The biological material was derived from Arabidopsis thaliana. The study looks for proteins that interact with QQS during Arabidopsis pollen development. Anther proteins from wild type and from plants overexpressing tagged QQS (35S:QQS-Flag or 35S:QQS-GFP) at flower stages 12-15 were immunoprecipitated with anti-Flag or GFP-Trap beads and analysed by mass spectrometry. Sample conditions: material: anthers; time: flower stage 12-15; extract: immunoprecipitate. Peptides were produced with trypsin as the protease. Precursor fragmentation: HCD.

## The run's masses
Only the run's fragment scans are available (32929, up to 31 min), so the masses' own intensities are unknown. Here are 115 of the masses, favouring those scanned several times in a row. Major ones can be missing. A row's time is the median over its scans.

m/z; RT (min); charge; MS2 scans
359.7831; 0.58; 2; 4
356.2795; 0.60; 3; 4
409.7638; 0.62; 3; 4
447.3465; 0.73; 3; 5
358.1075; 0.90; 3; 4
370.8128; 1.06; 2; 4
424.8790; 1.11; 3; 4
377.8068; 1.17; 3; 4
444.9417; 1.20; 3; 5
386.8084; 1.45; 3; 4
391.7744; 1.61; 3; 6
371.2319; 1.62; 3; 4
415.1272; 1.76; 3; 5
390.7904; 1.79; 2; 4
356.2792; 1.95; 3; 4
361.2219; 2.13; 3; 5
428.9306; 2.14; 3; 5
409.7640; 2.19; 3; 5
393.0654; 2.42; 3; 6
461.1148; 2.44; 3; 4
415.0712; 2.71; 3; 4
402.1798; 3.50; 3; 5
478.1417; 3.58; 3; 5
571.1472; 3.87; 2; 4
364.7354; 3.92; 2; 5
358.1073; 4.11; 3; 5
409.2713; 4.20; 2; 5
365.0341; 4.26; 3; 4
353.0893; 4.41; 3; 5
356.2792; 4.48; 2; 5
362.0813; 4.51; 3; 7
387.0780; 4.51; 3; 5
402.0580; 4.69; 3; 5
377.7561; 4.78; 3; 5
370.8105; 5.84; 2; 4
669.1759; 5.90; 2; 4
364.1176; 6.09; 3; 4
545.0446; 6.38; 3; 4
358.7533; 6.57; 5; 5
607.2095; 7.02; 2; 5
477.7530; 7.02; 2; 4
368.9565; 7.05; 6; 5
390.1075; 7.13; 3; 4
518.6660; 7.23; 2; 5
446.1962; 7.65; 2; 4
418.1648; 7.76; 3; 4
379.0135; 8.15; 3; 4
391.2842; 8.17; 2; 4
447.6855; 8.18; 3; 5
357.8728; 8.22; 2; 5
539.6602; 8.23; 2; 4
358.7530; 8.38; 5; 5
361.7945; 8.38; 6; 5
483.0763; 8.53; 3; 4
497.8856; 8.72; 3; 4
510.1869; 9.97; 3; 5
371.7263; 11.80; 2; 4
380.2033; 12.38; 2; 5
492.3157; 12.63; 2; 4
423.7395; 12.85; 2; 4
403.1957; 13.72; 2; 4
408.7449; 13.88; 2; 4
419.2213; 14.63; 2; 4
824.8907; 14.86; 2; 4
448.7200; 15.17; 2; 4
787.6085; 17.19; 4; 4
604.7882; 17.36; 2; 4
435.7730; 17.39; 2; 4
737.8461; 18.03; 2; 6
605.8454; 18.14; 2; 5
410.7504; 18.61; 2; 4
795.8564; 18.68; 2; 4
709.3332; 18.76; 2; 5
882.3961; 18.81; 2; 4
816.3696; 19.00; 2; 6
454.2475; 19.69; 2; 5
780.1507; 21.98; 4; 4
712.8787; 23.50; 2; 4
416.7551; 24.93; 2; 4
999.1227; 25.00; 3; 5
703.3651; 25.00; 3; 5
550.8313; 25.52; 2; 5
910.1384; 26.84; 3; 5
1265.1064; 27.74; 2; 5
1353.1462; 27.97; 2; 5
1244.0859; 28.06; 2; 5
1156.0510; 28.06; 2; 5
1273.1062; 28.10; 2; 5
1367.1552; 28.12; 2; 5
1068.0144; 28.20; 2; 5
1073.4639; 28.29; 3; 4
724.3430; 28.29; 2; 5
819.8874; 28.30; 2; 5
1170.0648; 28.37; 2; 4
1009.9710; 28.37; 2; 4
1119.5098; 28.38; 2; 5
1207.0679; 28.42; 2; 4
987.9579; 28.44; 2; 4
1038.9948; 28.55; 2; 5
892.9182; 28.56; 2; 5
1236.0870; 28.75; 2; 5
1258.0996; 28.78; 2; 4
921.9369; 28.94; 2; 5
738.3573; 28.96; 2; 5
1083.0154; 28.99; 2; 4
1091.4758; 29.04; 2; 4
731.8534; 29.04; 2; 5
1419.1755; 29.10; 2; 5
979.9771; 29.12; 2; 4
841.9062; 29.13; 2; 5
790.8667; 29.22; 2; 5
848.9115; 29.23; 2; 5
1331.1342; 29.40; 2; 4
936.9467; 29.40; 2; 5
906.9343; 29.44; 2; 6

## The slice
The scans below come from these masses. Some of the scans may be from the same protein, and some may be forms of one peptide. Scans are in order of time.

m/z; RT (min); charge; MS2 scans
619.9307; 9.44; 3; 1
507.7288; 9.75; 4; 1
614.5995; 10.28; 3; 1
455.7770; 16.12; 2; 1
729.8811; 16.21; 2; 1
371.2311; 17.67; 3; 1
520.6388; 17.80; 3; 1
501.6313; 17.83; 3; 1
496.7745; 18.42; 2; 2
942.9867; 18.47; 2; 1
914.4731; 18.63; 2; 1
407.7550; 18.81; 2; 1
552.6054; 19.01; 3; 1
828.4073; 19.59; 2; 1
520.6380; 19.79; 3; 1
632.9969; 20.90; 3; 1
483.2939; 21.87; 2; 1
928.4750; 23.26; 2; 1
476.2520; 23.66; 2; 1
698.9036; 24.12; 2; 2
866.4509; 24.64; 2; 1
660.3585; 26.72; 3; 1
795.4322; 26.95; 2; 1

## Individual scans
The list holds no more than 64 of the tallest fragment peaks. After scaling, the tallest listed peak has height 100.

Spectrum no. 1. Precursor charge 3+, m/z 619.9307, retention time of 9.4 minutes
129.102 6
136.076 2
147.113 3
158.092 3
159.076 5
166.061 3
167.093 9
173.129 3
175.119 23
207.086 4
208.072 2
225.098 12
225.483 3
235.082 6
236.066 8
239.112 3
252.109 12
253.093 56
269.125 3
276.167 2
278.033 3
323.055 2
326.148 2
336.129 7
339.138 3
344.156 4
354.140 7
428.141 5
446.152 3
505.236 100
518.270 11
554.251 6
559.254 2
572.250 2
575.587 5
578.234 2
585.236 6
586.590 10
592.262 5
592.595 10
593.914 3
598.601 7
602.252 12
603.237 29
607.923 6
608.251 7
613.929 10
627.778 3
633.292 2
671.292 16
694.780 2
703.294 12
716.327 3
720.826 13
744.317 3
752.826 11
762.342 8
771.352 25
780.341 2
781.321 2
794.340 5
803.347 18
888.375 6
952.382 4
Assignments: {"175.12": "y_1 +R", "276.17": "y_2 +T", "518.27": "y_4 +QN", "633.29": "y_5 +D", "780.34": "y_6 +M[Oxidation]", "952.38": "y_8 +GD", "703.29": "y_12^2", "752.83": "y_13^2 +V", "803.35": "y_14^2 +T", "253.09": "b_2 +DH", "354.14": "b_3 +T", "158.09": "y_1-17", "716.33": "y_6-64", "888.38": "y_8-64", "671.29": "y_12-64^2", "694.78": "y_12-17^2", "720.83": "y_13-64^2", "744.32": "y_13-17^2", "771.35": "y_14-64^2", "794.34": "y_14-18^2", "235.08": "b_2-18", "336.13": "b_3-18", "225.10": "a_2", "326.15": "a_3", "598.60": "parent-64^3", "613.93": "parent-18^3", "344.16": "internal QNT"}
Plausible peptides:
- DHTVSATH[Carbamidomethyl]GDM[Oxidation]DQNTR - 60%
- DHTVSATHGD[Carbamidomethyl]M[Oxidation]DQNTR - 10%
- another sequence or form - 30%
Localization is not certain.
From: Eukaryotic initiation factor 4A-1 (EIF4A1, P41376) (or a close relative), if the peptide is right

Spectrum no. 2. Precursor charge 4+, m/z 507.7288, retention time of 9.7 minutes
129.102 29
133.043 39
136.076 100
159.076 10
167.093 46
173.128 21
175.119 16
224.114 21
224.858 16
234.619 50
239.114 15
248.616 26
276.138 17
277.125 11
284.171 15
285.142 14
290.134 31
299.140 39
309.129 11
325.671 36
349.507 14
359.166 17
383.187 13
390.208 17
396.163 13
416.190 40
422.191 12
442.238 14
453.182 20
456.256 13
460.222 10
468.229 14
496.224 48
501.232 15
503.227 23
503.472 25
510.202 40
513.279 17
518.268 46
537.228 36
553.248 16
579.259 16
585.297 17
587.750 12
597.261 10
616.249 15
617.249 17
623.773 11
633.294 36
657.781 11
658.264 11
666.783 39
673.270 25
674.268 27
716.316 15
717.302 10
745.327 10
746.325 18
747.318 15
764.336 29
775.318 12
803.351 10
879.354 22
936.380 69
Assignments: {"175.12": "y_1 +R", "390.21": "y_3 +NT", "518.27": "y_4 +Q", "633.29": "y_5 +D", "764.34": "y_6 +M", "879.35": "y_7 +D", "936.38": "y_8 +G", "537.23": "y_9^2 +H", "587.75": "y_10^2 +T", "666.78": "y_12^2 +SA", "716.32": "y_13^2 +V", "359.17": "b_3 +SRD", "496.22": "b_4 +H", "248.62": "b_4^2", "299.14": "b_5^2 +T", "422.19": "b_12^3", "746.33": "y_6-18", "747.32": "y_6-17", "657.78": "y_12-18^2", "658.26": "y_12-17^2", "579.26": "b_5-18", "290.13": "b_5-18^2", "383.19": "b_7-18^2", "623.77": "b_12-18^2", "468.23": "a_4", "503.23": "parent-18^4", "503.47": "parent-17^4", "159.08": "internal SA", "239.11": "internal HT"}
Plausible peptides:
- SRDHTVSATHGDMDQNTR - 99%
From: Eukaryotic initiation factor 4A-1 (EIF4A1, P41376) (or a close relative)

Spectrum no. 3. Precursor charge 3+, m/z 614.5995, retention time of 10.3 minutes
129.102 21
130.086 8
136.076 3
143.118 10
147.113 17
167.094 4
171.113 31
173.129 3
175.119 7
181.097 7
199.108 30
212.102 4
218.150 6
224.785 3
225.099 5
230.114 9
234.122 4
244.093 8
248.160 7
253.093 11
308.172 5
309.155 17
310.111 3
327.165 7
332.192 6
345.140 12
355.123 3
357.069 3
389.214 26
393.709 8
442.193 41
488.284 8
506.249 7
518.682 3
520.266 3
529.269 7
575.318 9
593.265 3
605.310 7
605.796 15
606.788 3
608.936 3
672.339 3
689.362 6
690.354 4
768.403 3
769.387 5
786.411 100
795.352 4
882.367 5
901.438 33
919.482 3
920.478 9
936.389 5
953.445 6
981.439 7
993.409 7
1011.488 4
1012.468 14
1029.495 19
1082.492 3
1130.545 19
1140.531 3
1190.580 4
Assignments: {"175.12": "y_1 +R", "936.39": "y_7", "993.41": "y_8 +G", "795.35": "y_14^2", "253.09": "b_2 +DH", "593.27": "b_6-18", "225.10": "a_2"}
Plausible peptides:
- DHTVSATHGDMD[Carbamidomethyl]QNTR - 15%
- DHTVSATHGD[Carbamidomethyl]MDQNTR - 15%
- DHTVSATHGDM[Carbamidomethyl]DQNTR - 5%
- another sequence or form - 65%
Localization is not certain.
From: Eukaryotic initiation factor 4A-1 (EIF4A1, P41376) (or a close relative), if the peptide is right

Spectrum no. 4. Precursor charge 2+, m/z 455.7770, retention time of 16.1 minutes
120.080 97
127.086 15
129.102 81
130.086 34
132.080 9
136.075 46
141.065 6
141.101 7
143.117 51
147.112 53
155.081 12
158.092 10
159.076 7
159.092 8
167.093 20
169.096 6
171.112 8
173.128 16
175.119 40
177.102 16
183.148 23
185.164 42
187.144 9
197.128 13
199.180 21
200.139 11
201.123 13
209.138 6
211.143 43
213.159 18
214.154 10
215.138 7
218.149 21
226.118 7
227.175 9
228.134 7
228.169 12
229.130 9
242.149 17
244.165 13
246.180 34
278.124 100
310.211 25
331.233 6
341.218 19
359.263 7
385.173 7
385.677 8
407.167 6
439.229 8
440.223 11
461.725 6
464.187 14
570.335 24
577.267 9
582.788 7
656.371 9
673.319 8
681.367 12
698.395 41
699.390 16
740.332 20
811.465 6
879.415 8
Assignments: {"175.12": "y_1 +R", "229.13": "y_4^2 +PQG", "570.34": "y_5 +I", "698.40": "y_6 +Q", "213.16": "b_2 +VL", "341.22": "b_3 +Q", "158.09": "y_1-17", "440.22": "y_4-17", "681.37": "y_6-17", "185.16": "a_2"}
Plausible peptides:
- VLQIPQGR - 95%
From: Topless-related protein 1 (TPR1, Q0WV90)

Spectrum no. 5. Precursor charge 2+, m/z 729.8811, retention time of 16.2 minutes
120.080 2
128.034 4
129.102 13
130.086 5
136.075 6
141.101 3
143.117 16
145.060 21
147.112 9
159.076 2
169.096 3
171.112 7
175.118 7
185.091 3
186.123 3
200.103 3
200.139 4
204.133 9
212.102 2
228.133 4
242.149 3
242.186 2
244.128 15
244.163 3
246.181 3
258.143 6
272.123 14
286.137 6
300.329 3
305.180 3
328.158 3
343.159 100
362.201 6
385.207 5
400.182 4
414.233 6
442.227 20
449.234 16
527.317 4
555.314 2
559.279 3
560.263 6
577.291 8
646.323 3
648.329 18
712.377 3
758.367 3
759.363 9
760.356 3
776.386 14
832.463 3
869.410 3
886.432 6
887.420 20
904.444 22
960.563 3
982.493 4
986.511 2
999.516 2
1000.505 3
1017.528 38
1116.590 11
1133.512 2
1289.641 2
Assignments: {"147.11": "y_1 +K", "204.13": "y_2 +G", "305.18": "y_3 +T", "362.20": "y_4 +G", "449.23": "y_5 +S", "577.29": "y_6 +Q", "648.33": "y_7 +A", "776.39": "y_8 +Q", "904.44": "y_9 +Q", "1017.53": "y_10 +I", "1116.59": "y_11 +V", "228.13": "b_2 +[Carbamidomethyl]-GL", "343.16": "b_3 +D", "442.23": "b_4 +V", "555.31": "b_5 +I", "129.10": "y_1-18", "130.09": "y_1-17", "186.12": "y_2-18", "559.28": "y_6-18", "560.26": "y_6-17", "759.36": "y_8-17", "886.43": "y_9-18", "887.42": "y_9-17", "999.52": "y_10-18", "1000.51": "y_10-17", "200.14": "a_2", "414.23": "a_4", "527.32": "a_5", "145.06": "internal SG", "159.08": "internal GT", "200.10": "internal QA", "242.15": "internal IQ", "328.16": "internal QQA"}
Plausible peptides:
- [Carbamidomethyl]-GLDVIQQAQSGTGK - 60%
- GLD[Carbamidomethyl]VIQQAQSGTGK - 15%
- another sequence or form - 25%
Localization is not certain.
From: Eukaryotic initiation factor 4A-1 (EIF4A1, P41376) (or a close relative), if the peptide is right

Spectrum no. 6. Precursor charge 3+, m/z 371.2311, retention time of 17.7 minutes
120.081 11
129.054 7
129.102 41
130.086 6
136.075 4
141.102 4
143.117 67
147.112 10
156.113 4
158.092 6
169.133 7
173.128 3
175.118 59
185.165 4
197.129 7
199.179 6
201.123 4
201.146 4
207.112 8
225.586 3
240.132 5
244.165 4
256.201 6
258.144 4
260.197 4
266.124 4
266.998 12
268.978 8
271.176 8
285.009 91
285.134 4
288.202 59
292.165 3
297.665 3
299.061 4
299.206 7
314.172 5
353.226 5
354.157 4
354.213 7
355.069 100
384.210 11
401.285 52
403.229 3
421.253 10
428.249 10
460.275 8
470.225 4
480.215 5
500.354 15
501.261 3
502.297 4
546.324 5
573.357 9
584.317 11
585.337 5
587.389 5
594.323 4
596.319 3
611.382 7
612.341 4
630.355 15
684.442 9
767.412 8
Assignments: {"175.12": "y_1 +R", "288.20": "y_2 +L", "401.29": "y_3 +L", "201.15": "y_3^2", "500.35": "y_4 +V", "587.39": "y_5 +S", "684.44": "y_6 +P", "299.21": "b_2 +[Carbamidomethyl]-LK", "428.25": "b_3 +E", "158.09": "y_1-17", "271.18": "y_2-17", "141.10": "b_2-18^2", "594.32": "b_5-18", "297.67": "b_5-18^2", "143.12": "a_1"}
Plausible peptides:
- [Carbamidomethyl]-LKEPSVLLR - 55%
- LK[Carbamidomethyl]EPSVLLR - 10%
- LKE[Carbamidomethyl]PSVLLR - 5%
- another sequence or form - 30%
Localization is not certain.
From: V-type proton ATPase subunit E1 (VHA-E1, Q39258) (or a close relative), if the peptide is right

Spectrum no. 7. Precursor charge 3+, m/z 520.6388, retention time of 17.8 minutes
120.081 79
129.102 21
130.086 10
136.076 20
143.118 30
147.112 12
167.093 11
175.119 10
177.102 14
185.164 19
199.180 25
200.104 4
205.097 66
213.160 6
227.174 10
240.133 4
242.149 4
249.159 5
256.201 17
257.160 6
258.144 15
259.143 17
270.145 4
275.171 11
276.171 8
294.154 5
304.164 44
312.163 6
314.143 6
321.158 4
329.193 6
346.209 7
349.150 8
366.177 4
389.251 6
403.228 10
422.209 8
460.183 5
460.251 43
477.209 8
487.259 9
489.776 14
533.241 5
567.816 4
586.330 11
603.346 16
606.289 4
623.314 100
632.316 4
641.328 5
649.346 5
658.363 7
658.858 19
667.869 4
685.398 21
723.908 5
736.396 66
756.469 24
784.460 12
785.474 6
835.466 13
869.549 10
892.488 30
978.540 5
Assignments: {"175.12": "y_1 +R", "329.19": "y_3 +PG", "487.26": "y_5 +GT", "586.33": "y_6 +V", "685.40": "y_7 +V", "784.46": "y_8 +V", "978.54": "y_9 +H[Carbamidomethyl]", "489.78": "y_9^2", "567.82": "y_11^2 +GV", "603.35": "y_12^2 +A", "723.91": "y_14^2 +LQ", "227.17": "b_2 +IL", "312.16": "y_3-17", "658.36": "y_13-18^2", "658.86": "y_13-17^2", "199.18": "a_2"}
Plausible peptides:
- ILQAGVH[Carbamidomethyl]VVVGTPGR - 90%
From: Eukaryotic initiation factor 4A-1 (EIF4A1, P41376) (or a close relative)

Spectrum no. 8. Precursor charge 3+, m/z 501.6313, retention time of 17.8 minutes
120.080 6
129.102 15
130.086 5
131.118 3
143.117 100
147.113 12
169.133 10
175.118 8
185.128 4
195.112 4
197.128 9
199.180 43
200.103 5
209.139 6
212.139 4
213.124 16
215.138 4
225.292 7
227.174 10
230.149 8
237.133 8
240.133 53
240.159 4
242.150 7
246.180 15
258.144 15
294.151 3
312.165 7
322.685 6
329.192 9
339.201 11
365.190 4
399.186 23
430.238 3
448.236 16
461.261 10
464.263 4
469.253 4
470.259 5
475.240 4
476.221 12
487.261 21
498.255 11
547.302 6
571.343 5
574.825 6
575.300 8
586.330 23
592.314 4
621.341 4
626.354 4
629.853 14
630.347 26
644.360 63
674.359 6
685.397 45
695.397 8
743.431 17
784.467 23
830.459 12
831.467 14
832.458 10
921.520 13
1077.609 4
Relative to scan 7, the neutral mass is about 57.02 Da lighter. The peaks in common include scan 7's b_2, y_1, y_3, y_5, y_6, y_7 and y_8. Moved by the same mass, divided by the ion's charge: that scan's y_9 to 921.52, y_9^2 to 461.26, y_12^2 to 574.83, y_14^2 to 695.40.
Assignments: {"175.12": "y_1 +R", "329.19": "y_3 +PG", "430.24": "y_4 +T", "487.26": "y_5 +G", "586.33": "y_6 +V", "685.40": "y_7 +V", "784.47": "y_8 +V", "921.52": "y_9 +H", "461.26": "y_9^2", "1077.61": "y_11 +GV", "574.83": "y_12^2 +A", "695.40": "y_14^2 +LQ", "227.17": "b_2 +IL", "312.17": "y_3-17", "469.25": "y_5-18", "629.85": "y_13-18^2", "630.35": "y_13-17^2", "199.18": "a_2", "240.13": "internal VGT-18", "258.14": "internal VGT", "365.19": "internal AGVH"}
Plausible peptides:
- ILQAGVHVVVGTPGR - 99%
From: Eukaryotic initiation factor 4A-1 (EIF4A1, P41376) (or a close relative)

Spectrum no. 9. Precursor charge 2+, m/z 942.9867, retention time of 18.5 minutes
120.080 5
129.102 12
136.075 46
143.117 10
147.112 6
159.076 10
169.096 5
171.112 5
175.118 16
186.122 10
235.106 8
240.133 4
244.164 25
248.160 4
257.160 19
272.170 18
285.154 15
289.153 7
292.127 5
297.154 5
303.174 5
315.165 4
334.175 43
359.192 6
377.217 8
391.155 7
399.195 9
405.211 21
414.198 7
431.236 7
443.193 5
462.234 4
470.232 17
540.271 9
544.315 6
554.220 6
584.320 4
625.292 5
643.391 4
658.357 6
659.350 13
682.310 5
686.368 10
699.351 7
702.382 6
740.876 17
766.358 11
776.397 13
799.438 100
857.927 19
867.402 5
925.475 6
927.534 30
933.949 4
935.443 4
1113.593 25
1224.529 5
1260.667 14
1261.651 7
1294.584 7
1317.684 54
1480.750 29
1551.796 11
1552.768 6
Assignments: {"175.12": "y_1 +R", "303.17": "y_2 +Q", "431.24": "y_3 +Q", "544.32": "y_4 +I", "702.38": "y_6 +SA", "799.44": "y_7 +P", "927.53": "y_8 +K", "1113.59": "y_9 +E[Carbamidomethyl]", "1260.67": "y_10 +F", "1317.68": "y_11 +G", "659.35": "y_11^2", "1480.75": "y_12 +Y", "740.88": "y_12^2", "1551.80": "y_13 +A", "776.40": "y_13^2", "857.93": "y_14^2 +Y", "171.11": "b_2 +GI", "334.18": "b_3 +Y", "405.21": "b_4 +A", "625.29": "b_6 +YG", "143.12": "a_2", "377.22": "a_4", "159.08": "internal SA", "235.11": "internal YA", "292.13": "internal AYG", "297.15": "internal E[Carbamidomethyl]K-18", "315.17": "internal E[Carbamidomethyl]K", "462.23": "internal FE[Carbamidomethyl]K", "554.22": "internal YGFE[Carbamidomethyl]", "120.08": "F immonium", "136.08": "Y immonium"}
Plausible peptides:
- GIYAYGFE[Carbamidomethyl]KPSAIQQR - 90%
From: Eukaryotic initiation factor 4A-1 (EIF4A1, P41376) (or a close relative)

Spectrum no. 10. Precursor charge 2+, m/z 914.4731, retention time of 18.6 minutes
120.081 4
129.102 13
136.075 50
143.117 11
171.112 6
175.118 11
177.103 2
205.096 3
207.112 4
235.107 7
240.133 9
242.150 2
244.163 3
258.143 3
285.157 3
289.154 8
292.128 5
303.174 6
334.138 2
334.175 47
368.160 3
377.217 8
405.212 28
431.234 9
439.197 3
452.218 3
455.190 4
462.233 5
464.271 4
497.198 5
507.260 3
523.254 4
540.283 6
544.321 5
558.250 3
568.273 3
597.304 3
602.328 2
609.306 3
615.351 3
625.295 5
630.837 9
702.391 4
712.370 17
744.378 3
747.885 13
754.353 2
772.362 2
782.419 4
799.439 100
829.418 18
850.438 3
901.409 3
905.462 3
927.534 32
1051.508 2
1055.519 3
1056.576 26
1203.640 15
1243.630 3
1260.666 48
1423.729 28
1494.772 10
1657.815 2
Against scan 9, this peptide measures about 57.03 Da lighter. The peaks in common include that scan's b_6, y_1, y_2, y_3, y_4, y_6, y_7 and y_8. Moved by the same mass, divided by the ion's charge: that scan's y_9 to 1056.58, y_10 to 1203.64, y_11 to 1260.67, y_11^2 to 630.84, y_12 to 1423.73.
Assignments: {"175.12": "y_1 +R", "303.17": "y_2 +Q", "431.23": "y_3 +Q", "544.32": "y_4 +I", "615.35": "y_5 +A", "702.39": "y_6 +S", "799.44": "y_7 +P", "927.53": "y_8 +K", "464.27": "y_8^2", "1056.58": "y_9 +E", "1203.64": "y_10 +F", "602.33": "y_10^2", "1260.67": "y_11 +G", "630.84": "y_11^2", "1423.73": "y_12 +Y", "712.37": "y_12^2", "1494.77": "y_13 +A", "747.89": "y_13^2", "1657.82": "y_14 +Y", "829.42": "y_14^2", "171.11": "b_2 +GI", "334.18": "b_3 +Y", "405.21": "b_4 +A", "568.27": "b_5 +Y", "625.30": "b_6 +G", "772.36": "b_7 +F", "901.41": "b_8 +E", "782.42": "y_7-17", "1243.63": "y_11-17", "754.35": "b_7-18", "143.12": "a_2", "377.22": "a_4", "540.28": "a_5", "597.30": "a_6", "905.46": "parent-18^2", "177.10": "internal GF-28", "205.10": "internal GF", "207.11": "internal YA-28", "235.11": "internal YA", "240.13": "internal EK-18", "242.15": "internal IQ", "258.14": "internal EK", "292.13": "internal AYG", "334.14": "internal GFE", "368.16": "internal YGF", "439.20": "internal AYGF", "455.19": "internal YAYG", "462.23": "internal GFEK", "497.20": "internal YGFE", "120.08": "F immonium", "136.08": "Y immonium"}
Plausible peptides:
- GIYAYGFEKPSAIQQR - 99%
From: Eukaryotic initiation factor 4A-1 (EIF4A1, P41376) (or a close relative)

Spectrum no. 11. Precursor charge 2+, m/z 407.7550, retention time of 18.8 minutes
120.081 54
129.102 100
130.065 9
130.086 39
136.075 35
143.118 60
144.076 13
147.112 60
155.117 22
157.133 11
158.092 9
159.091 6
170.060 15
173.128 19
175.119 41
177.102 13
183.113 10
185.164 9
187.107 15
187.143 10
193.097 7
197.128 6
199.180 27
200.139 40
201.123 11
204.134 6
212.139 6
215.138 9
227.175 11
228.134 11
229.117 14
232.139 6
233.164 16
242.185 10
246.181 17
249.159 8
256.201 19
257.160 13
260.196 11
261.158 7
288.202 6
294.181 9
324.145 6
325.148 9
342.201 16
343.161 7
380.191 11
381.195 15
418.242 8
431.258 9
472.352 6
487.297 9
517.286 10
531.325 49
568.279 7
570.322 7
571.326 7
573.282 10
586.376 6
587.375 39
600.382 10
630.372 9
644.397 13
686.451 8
Assignments: {"147.11": "y_1 +K", "260.20": "y_2 +L", "472.35": "y_4 +VI", "587.38": "y_5 +D", "228.13": "b_3 +GAV", "343.16": "b_4 +D", "129.10": "y_1-18", "130.09": "y_1-17", "242.19": "y_2-18", "325.15": "b_4-18", "200.14": "a_3"}
Plausible peptides:
- GAVDVILK - 25%
- NIDVLIK - 20%
- [Carbamidomethyl]-AVDILVK - 20%
- another sequence or form - 35%
Different peptides fit this precursor.

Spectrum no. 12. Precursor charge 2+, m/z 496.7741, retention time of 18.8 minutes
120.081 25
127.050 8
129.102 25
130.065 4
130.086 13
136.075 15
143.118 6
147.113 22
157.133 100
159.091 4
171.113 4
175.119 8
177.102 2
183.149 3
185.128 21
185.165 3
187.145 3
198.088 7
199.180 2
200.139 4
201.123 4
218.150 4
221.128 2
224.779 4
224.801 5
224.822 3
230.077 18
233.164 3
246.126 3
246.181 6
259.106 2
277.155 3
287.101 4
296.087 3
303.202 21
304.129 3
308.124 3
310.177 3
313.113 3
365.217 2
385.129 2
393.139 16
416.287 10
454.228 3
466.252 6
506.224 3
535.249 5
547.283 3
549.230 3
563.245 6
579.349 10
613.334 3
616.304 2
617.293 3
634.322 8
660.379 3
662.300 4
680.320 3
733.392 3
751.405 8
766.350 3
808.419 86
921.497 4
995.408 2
Assignments: {"147.11": "y_1 +K", "246.18": "y_2 +V", "303.20": "y_3 +G", "416.29": "y_4 +L", "579.35": "y_5 +Y", "808.42": "y_7 +GD[Carbamidomethyl]", "921.50": "y_8 +L", "185.13": "b_2 +AL", "129.10": "y_1-18", "130.09": "y_1-17", "733.39": "y_6-18", "157.13": "a_2", "143.12": "internal LG-28", "171.11": "internal LG", "230.08": "internal GD[Carbamidomethyl]", "277.16": "internal YL", "393.14": "internal GD[Carbamidomethyl]Y", "506.22": "internal LGD[Carbamidomethyl]Y", "136.08": "Y immonium"}
Plausible peptides:
- ALGD[Carbamidomethyl]YLGVK - 75%
- another sequence or form - 25%
From: Eukaryotic initiation factor 4A-1 (EIF4A1, P41376) (or a close relative), if the peptide is right

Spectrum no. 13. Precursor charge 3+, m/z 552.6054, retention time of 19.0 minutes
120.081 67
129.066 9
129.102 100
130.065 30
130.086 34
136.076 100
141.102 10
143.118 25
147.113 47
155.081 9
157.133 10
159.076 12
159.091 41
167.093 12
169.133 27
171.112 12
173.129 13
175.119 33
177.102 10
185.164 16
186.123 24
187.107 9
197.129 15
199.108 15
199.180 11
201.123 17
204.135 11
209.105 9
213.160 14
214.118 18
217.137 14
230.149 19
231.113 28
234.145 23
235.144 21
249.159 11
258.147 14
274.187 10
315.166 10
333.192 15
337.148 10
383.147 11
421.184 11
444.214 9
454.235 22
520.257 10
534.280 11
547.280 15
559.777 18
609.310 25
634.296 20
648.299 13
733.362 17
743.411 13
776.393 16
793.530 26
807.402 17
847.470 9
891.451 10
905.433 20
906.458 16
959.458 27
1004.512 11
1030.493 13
Assignments: {"147.11": "y_1 +K", "333.19": "y_2 +W", "648.30": "y_4 +EE[Carbamidomethyl]", "776.39": "y_5 +K", "905.43": "y_6 +E", "1004.51": "y_7 +V", "559.78": "y_8^2 +N", "609.31": "y_9^2 +V", "129.10": "y_1-18", "130.09": "y_1-17", "444.21": "y_6-18^2", "421.18": "b_3-18", "520.26": "b_4-18", "634.30": "b_5-18", "733.36": "b_6-18", "120.08": "F immonium", "136.08": "Y immonium", "159.09": "W immonium"}
Plausible peptides:
- QFYVNVEKEE[Carbamidomethyl]WK - 35%
- QFYVNVEKE[Carbamidomethyl]EWK - 35%
- another sequence or form - 30%
Localization is not certain.
From: Eukaryotic initiation factor 4A-1 (EIF4A1, P41376), if the peptide is right

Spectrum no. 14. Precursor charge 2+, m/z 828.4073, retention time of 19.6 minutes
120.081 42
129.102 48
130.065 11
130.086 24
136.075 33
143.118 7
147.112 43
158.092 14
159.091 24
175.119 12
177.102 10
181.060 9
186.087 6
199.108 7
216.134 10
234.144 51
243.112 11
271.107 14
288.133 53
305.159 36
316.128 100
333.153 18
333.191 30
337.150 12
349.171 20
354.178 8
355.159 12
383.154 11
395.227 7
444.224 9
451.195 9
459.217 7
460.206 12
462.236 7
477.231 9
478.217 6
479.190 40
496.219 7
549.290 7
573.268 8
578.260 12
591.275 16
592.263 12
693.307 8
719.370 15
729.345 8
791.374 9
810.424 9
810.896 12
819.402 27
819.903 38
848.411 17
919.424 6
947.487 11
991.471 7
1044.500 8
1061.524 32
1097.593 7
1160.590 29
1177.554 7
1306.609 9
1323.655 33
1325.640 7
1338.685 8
Assignments: {"147.11": "y_1 +K", "333.19": "y_2 +W", "462.24": "y_3 +E", "591.28": "y_4 +E", "719.37": "y_5 +K", "848.41": "y_6 +E", "947.49": "y_7 +V", "1061.52": "y_8 +N", "1160.59": "y_9 +V", "1323.66": "y_10 +Y", "186.09": "b_1 +[Carbamidomethyl]-Q", "333.15": "b_2 +F", "496.22": "b_3 +Y", "129.10": "y_1-18", "130.09": "y_1-17", "444.22": "y_3-18", "573.27": "y_4-18", "1044.50": "y_8-17", "316.13": "b_2-17", "479.19": "b_3-17", "578.26": "b_4-17", "791.37": "b_6-17", "919.42": "b_7-18", "1177.55": "b_9-17", "158.09": "a_1", "305.16": "a_2", "819.40": "parent-18^2", "120.08": "F immonium", "136.08": "Y immonium", "159.09": "W immonium", "819.90": "parent-18^2 13C"}
Plausible peptides:
- [Carbamidomethyl]-QFYVNVEKEEWK - 50%
- another sequence or form - 50%
From: Eukaryotic initiation factor 4A-1 (EIF4A1, P41376), if the peptide is right

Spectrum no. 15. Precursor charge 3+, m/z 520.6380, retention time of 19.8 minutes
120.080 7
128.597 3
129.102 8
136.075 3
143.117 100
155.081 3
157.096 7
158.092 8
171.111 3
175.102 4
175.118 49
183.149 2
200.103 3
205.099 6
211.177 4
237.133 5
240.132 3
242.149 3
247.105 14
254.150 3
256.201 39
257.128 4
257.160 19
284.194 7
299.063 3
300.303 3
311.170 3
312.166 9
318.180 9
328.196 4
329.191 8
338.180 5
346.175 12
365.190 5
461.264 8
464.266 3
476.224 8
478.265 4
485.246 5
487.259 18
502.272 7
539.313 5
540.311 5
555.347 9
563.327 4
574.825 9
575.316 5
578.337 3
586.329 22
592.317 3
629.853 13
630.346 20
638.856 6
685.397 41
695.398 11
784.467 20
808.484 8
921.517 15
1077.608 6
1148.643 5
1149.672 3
The same precursor as scan 7, but 2 min later. A modification may sit on another residue here, which would move the fragments between the two sites. Recurring here: that scan's y_1, y_3, y_5, y_6, y_7 and y_8.
Assignments: {"175.12": "y_1 +R", "329.19": "y_3 +PG", "487.26": "y_5 +GT", "586.33": "y_6 +V", "685.40": "y_7 +V", "784.47": "y_8 +V", "921.52": "y_9 +H", "461.26": "y_9^2", "1077.61": "y_11 +GV", "539.31": "y_11^2", "1148.64": "y_12 +A", "574.83": "y_12^2", "638.86": "y_13^2 +Q", "695.40": "y_14^2 +L", "171.11": "b_1 +[Carbamidomethyl]-I", "284.19": "b_2 +L", "540.31": "b_5 +QAG", "158.09": "y_1-17", "312.17": "y_3-17", "629.85": "y_13-18^2", "630.35": "y_13-17^2", "143.12": "a_1", "256.20": "a_2", "129.10": "internal GV-28", "155.08": "internal PG", "157.10": "internal GV", "200.10": "internal QA", "237.13": "internal VH", "242.15": "internal LQ", "365.19": "internal AGVH"}
Plausible peptides:
- [Carbamidomethyl]-ILQAGVHVVVGTPGR - 85%
- another sequence or form - 15%
From: Eukaryotic initiation factor 4A-1 (EIF4A1, P41376) (or a close relative)

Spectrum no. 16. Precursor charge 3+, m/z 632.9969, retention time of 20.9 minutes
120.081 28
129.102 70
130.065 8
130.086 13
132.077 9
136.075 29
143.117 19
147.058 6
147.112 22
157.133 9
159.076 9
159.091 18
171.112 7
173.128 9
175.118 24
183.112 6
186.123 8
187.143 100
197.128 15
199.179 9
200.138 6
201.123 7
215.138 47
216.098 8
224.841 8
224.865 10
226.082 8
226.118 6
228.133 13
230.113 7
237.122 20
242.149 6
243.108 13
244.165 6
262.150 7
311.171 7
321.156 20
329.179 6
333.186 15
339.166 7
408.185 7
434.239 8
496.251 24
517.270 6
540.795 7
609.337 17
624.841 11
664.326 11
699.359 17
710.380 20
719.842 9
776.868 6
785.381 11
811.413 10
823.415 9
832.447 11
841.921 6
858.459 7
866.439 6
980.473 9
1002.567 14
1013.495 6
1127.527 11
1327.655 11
Assignments: {"147.11": "y_1 +K", "321.16": "y_2 +C[Propionamide]", "434.24": "y_3 +L", "699.36": "y_5 +HQ", "1013.50": "y_7 +WQ", "1127.53": "y_8 +N", "1327.66": "y_10 +SL", "664.33": "y_10^2", "785.38": "y_12^2 +NQ", "841.92": "y_13^2 +I", "215.14": "b_2 +TL", "129.10": "y_1-18", "130.09": "y_1-17", "719.84": "y_11-17^2", "776.87": "y_12-17^2", "197.13": "b_2-18", "187.14": "a_2", "311.17": "internal QSL-18", "329.18": "internal QSL", "159.09": "W immonium"}
Plausible peptides:
- TLINQSLNWQHQLC[Propionamide]K - 90%
From: Topless-related protein 1 (TPR1, Q0WV90) (or a close relative)

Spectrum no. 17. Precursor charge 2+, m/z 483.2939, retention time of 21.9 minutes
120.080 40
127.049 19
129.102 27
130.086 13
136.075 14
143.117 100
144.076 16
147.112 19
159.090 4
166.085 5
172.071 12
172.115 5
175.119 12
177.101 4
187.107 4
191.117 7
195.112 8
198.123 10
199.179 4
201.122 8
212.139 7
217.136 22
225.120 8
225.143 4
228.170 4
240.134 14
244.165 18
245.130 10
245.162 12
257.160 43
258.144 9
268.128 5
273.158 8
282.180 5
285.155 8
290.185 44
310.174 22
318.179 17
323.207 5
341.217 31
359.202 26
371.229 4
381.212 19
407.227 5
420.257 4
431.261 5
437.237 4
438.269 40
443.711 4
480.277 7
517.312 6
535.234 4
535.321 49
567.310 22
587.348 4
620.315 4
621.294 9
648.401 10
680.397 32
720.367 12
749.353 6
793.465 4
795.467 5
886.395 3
Assignments: {"147.11": "y_1 +K", "244.17": "y_2 +P", "341.22": "y_3 +P", "438.27": "y_4 +P", "535.32": "y_5 +P", "648.40": "y_6 +L", "795.47": "y_7 +F", "318.18": "b_2 +[Carbamidomethyl]-IF", "431.26": "b_3 +L", "129.10": "y_1-18", "130.09": "y_1-17", "323.21": "y_3-18", "420.26": "y_4-18", "143.12": "a_1", "290.19": "a_2", "195.11": "internal PP", "120.08": "F immonium"}
Plausible peptides:
- [Carbamidomethyl]-IFLPPPPK - 90%
From: V-type proton ATPase subunit E1 (VHA-E1, Q39258)

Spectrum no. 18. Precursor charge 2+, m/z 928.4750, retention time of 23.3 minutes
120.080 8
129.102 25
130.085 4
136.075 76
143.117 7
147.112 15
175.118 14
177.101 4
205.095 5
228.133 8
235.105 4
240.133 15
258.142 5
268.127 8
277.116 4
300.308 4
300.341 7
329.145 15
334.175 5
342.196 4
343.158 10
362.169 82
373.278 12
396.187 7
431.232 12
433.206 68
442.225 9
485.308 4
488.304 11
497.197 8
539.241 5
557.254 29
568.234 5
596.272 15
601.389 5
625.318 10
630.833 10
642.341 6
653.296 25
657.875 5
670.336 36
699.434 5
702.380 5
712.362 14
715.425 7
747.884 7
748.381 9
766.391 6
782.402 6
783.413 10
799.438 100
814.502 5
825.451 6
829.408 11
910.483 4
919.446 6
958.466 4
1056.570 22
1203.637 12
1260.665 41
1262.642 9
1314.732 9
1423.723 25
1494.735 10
Against scan 10, this peptide measures about 28.00 Da heavier. Recurring here: that scan's y_9, y_10, y_11, y_11^2, y_12, y_12^2, y_13^2 and y_14^2. Moved by the same mass: that scan's b_3 to 362.17, b_4 to 433.21, b_5 to 596.27, b_6 to 653.30.
Assignments: {"175.12": "y_1 +R", "431.23": "y_3 +QQ", "702.38": "y_6 +SAI", "799.44": "y_7 +P", "1056.57": "y_9 +EK", "1203.64": "y_10 +F", "1260.67": "y_11 +G", "630.83": "y_11^2", "1423.72": "y_12 +Y", "712.36": "y_12^2", "1494.74": "y_13 +A", "747.88": "y_13^2", "829.41": "y_14^2 +Y", "362.17": "b_3 +[Formyl]-GIY", "433.21": "b_4 +A", "596.27": "b_5 +Y", "653.30": "b_6 +G", "782.40": "y_7-17", "334.18": "a_3", "919.45": "parent-18^2", "177.10": "internal GF-28", "205.10": "internal GF", "235.11": "internal YA", "240.13": "internal EK-18", "258.14": "internal EK", "277.12": "internal FE", "442.23": "internal EKPS", "497.20": "internal YGFE", "120.08": "F immonium", "136.08": "Y immonium", "748.38": "y_13^2 13C"}
Plausible peptides:
- [Formyl]-GIYAYGFEKPSAIQQR - 90%
From: Eukaryotic initiation factor 4A-1 (EIF4A1, P41376) (or a close relative)

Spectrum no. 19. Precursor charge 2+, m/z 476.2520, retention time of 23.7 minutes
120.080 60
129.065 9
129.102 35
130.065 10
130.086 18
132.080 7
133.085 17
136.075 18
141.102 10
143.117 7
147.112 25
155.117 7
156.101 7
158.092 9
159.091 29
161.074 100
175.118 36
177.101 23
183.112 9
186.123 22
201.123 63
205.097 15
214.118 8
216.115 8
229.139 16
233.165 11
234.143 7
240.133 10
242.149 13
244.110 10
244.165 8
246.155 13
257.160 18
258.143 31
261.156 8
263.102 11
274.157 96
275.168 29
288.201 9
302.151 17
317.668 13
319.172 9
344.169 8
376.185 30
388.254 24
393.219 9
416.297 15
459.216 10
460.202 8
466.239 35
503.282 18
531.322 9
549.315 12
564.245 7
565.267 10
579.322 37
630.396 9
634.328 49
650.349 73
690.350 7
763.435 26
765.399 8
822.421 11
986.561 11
Assignments: {"147.11": "y_1 +K", "275.17": "y_2 +Q", "388.25": "y_3 +I", "503.28": "y_4 +D", "650.35": "y_5 +F", "763.44": "y_6 +L", "302.15": "b_2 +[Carbamidomethyl]-ML", "564.25": "b_4 +FD", "129.10": "y_1-18", "130.09": "y_1-17", "257.16": "y_2-18", "258.14": "y_2-17", "161.07": "a_1", "274.16": "a_2", "376.19": "internal LFD", "120.08": "F immonium"}
Plausible peptides:
- [Carbamidomethyl]-MLFDIQK - 80%
- M[Carbamidomethyl]LFDIQK - 10%
Localization is not certain.
From: Eukaryotic initiation factor 4A-1 (EIF4A1, P41376) (or a close relative)

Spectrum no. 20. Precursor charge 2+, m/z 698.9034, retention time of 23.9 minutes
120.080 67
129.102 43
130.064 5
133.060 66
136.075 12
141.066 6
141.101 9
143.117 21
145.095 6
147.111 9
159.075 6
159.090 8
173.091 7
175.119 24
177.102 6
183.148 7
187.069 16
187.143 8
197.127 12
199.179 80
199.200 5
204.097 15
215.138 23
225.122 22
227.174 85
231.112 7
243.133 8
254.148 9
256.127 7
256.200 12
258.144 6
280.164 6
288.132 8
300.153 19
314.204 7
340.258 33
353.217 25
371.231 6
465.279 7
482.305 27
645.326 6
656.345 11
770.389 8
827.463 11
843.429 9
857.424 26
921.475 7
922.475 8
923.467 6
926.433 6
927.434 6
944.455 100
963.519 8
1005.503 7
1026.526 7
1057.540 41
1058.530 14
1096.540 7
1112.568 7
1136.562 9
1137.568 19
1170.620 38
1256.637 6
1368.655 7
Assignments: {"175.12": "y_1 +R", "482.31": "y_4 +PPL", "656.35": "y_5 +C[Propionamide]", "770.39": "y_6 +N", "857.42": "y_7 +S", "944.46": "y_8 +S", "1057.54": "y_9 +I", "1170.62": "y_10 +L", "227.17": "b_2 +LI", "340.26": "b_3 +L", "465.28": "y_4-17", "927.43": "y_8-17", "199.18": "a_2", "314.20": "internal LIS"}
Plausible peptides:
- LILISSNC[Propionamide]PPLR - 75%
- LILISTNC[Carbamidomethyl]PPLR - 15%
Different peptides fit this precursor.
From: Large ribosomal subunit protein eL30z (RPL30A, Q9C8F7) (or a close relative), if the peptide is right

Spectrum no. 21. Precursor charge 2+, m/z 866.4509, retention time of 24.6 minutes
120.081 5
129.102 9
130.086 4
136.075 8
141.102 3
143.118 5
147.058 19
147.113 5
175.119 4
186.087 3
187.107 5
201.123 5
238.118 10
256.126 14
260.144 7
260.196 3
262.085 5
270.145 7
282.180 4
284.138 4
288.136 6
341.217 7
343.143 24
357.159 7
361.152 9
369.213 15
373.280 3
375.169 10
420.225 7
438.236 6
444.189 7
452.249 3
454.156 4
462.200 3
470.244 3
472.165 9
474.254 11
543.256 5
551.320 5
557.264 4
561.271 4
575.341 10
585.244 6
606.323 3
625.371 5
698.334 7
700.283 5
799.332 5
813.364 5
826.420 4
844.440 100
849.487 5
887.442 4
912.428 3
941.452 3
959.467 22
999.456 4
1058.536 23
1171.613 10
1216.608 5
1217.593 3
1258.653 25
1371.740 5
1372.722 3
Assignments: {"147.11": "y_1 +K", "260.20": "y_2 +I", "373.28": "y_3 +I", "575.34": "y_5 +SD", "844.44": "y_8 +PGD", "959.47": "y_9 +D", "1058.54": "y_10 +V", "1171.61": "y_11 +I", "1258.65": "y_12 +S", "1371.74": "y_13 +L", "187.11": "b_2 +VS", "361.15": "b_3 +C[Propionamide]", "561.27": "b_5 +LS", "129.10": "y_1-18", "130.09": "y_1-17", "826.42": "y_8-18", "941.45": "y_9-18", "343.14": "b_3-18", "543.26": "b_5-18", "201.12": "internal LS", "260.14": "internal C[Propionamide]L-28", "262.09": "internal SC[Propionamide]", "288.14": "internal C[Propionamide]L", "357.16": "internal SC[Propionamide]L-18", "375.17": "internal SC[Propionamide]L", "462.20": "internal SC[Propionamide]LS", "472.17": "internal PGDSD"}
Plausible peptides:
- VSC[Propionamide]LSIVDPGDSDIIK - 90%
From: Large ribosomal subunit protein eL30z (RPL30A, Q9C8F7) (or a close relative)

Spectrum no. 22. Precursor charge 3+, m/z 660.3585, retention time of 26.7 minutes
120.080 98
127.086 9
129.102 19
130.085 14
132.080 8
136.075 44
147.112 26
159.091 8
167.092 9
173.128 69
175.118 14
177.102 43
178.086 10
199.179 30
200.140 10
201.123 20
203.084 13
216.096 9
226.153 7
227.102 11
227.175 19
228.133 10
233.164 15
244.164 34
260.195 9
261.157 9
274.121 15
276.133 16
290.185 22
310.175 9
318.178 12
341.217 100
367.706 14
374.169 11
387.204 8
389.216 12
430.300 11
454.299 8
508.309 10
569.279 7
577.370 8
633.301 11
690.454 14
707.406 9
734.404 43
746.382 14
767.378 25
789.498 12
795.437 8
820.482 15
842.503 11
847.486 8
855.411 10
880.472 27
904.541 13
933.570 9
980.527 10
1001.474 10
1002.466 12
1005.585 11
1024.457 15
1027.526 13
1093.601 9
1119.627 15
Assignments: {"147.11": "y_1 +K", "244.16": "y_2 +P", "341.22": "y_3 +P", "454.30": "y_4 +L", "842.50": "y_7 +FQL", "795.44": "y_13^2", "633.30": "b_5", "746.38": "b_6 +I", "1024.46": "b_8 +YD", "569.28": "b_9^2 +I", "129.10": "y_1-18", "130.09": "y_1-17", "226.15": "y_2-18", "389.22": "internal IFQ", "120.08": "F immonium", "136.08": "Y immonium"}
Plausible peptides:
- [Carbamidomethyl]-GFKDQIYDIFQLLPPK - 55%
- GFKD[Carbamidomethyl]QIYDIFQLLPPK - 15%
- another sequence or form - 30%
Localization is not certain.
From: Eukaryotic initiation factor 4A-1 (EIF4A1, P41376) (or a close relative), if the peptide is right

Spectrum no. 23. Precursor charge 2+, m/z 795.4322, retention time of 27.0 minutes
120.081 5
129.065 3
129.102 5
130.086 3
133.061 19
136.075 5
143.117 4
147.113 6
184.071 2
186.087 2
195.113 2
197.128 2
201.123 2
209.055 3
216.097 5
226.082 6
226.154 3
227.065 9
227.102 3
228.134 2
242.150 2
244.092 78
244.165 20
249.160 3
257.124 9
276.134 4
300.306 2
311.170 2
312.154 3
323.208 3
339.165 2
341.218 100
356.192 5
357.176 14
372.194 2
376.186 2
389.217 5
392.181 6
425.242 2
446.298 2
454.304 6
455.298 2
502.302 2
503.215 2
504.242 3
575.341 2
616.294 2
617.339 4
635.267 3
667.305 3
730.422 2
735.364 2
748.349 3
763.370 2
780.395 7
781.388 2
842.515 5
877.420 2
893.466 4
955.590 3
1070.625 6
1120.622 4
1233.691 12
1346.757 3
Assignments: {"147.11": "y_1 +K", "244.17": "y_2 +P", "341.22": "y_3 +P", "454.30": "y_4 +L", "842.52": "y_7 +FQL", "955.59": "y_8 +I", "1070.63": "y_9 +D", "1233.69": "y_10 +Y", "617.34": "y_10^2", "1346.76": "y_11 +I", "244.09": "b_2 +DQ", "357.18": "b_3 +I", "635.27": "b_5 +YD", "748.35": "b_6 +I", "129.10": "y_1-18", "130.09": "y_1-17", "226.15": "y_2-18", "323.21": "y_3-18", "226.08": "b_2-18", "227.07": "b_2-17", "339.17": "b_3-18", "503.22": "b_4-17", "216.10": "a_2", "195.11": "internal PP", "242.15": "internal QI", "276.13": "internal FQ", "376.19": "internal DIF", "389.22": "internal IFQ", "392.18": "internal IYD", "502.30": "internal IFQL", "504.24": "internal DIFQ", "120.08": "F immonium", "136.08": "Y immonium"}
Plausible peptides:
- DQIYDIFQLLPPK - 99%
From: Eukaryotic initiation factor 4A-1 (EIF4A1, P41376) (or a close relative)

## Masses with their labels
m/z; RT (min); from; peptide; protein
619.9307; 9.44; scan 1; DHTVSATH[Carbamidomethyl]GDM[Oxidation]DQNTR (uncertain); EIF4A1 (or a close relative), if the peptide is right
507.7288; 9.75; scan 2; SRDHTVSATHGDMDQNTR; EIF4A1 (or a close relative)
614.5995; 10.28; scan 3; DHTVSATHGDMD[Carbamidomethyl]QNTR (only a guess); EIF4A1 (or a close relative), if the peptide is right
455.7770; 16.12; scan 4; VLQIPQGR; TPR1
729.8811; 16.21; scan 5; [Carbamidomethyl]-GLDVIQQAQSGTGK (uncertain); EIF4A1 (or a close relative), if the peptide is right
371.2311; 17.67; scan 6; [Carbamidomethyl]-LKEPSVLLR (uncertain); VHA-E1 (or a close relative), if the peptide is right
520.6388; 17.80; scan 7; ILQAGVH[Carbamidomethyl]VVVGTPGR; EIF4A1 (or a close relative)
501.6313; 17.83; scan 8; ILQAGVHVVVGTPGR; EIF4A1 (or a close relative)
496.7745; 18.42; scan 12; ALGD[Carbamidomethyl]YLGVK (uncertain); EIF4A1 (or a close relative), if the peptide is right
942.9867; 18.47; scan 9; GIYAYGFE[Carbamidomethyl]KPSAIQQR; EIF4A1 (or a close relative)
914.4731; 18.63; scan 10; GIYAYGFEKPSAIQQR; EIF4A1 (or a close relative)
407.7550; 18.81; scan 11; GAVDVILK (only a guess); -
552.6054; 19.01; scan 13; QFYVNVEKEE[Carbamidomethyl]WK (only a guess); EIF4A1, if the peptide is right
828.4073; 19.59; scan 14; [Carbamidomethyl]-QFYVNVEKEEWK (uncertain); EIF4A1, if the peptide is right
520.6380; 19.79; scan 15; [Carbamidomethyl]-ILQAGVHVVVGTPGR; EIF4A1 (or a close relative)
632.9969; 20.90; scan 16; TLINQSLNWQHQLC[Propionamide]K; TPR1 (or a close relative)
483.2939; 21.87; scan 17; [Carbamidomethyl]-IFLPPPPK; VHA-E1
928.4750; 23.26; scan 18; [Formyl]-GIYAYGFEKPSAIQQR; EIF4A1 (or a close relative)
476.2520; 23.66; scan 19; [Carbamidomethyl]-MLFDIQK (site uncertain); EIF4A1 (or a close relative)
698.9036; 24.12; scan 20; LILISSNC[Propionamide]PPLR (uncertain); RPL30A (or a close relative), if the peptide is right
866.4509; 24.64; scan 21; VSC[Propionamide]LSIVDPGDSDIIK; RPL30A (or a close relative)
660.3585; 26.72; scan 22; [Carbamidomethyl]-GFKDQIYDIFQLLPPK (uncertain); EIF4A1 (or a close relative), if the peptide is right
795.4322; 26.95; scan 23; DQIYDIFQLLPPK; EIF4A1 (or a close relative)

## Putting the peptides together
- Scans 2, 7, 8, 9, 10, 15, 18, 19 and 23: 5 peptides of Eukaryotic initiation factor 4A-1 (EIF4A1, P41376). These scans cover residues 53-68, 153-167, 200-212, 300-317 and 389-395 of its 412 residues. Each could also come from a close relative. Scans 1, 3, 5, 12, 13, 14 and 22 may belong here too.
- Scans 4 and 16: 2 peptides of Topless-related protein 1 (TPR1, Q0WV90). These scans cover residues 173-187 and 947-954 of its 1120 residues. 1 of the peptides could also come from a close relative.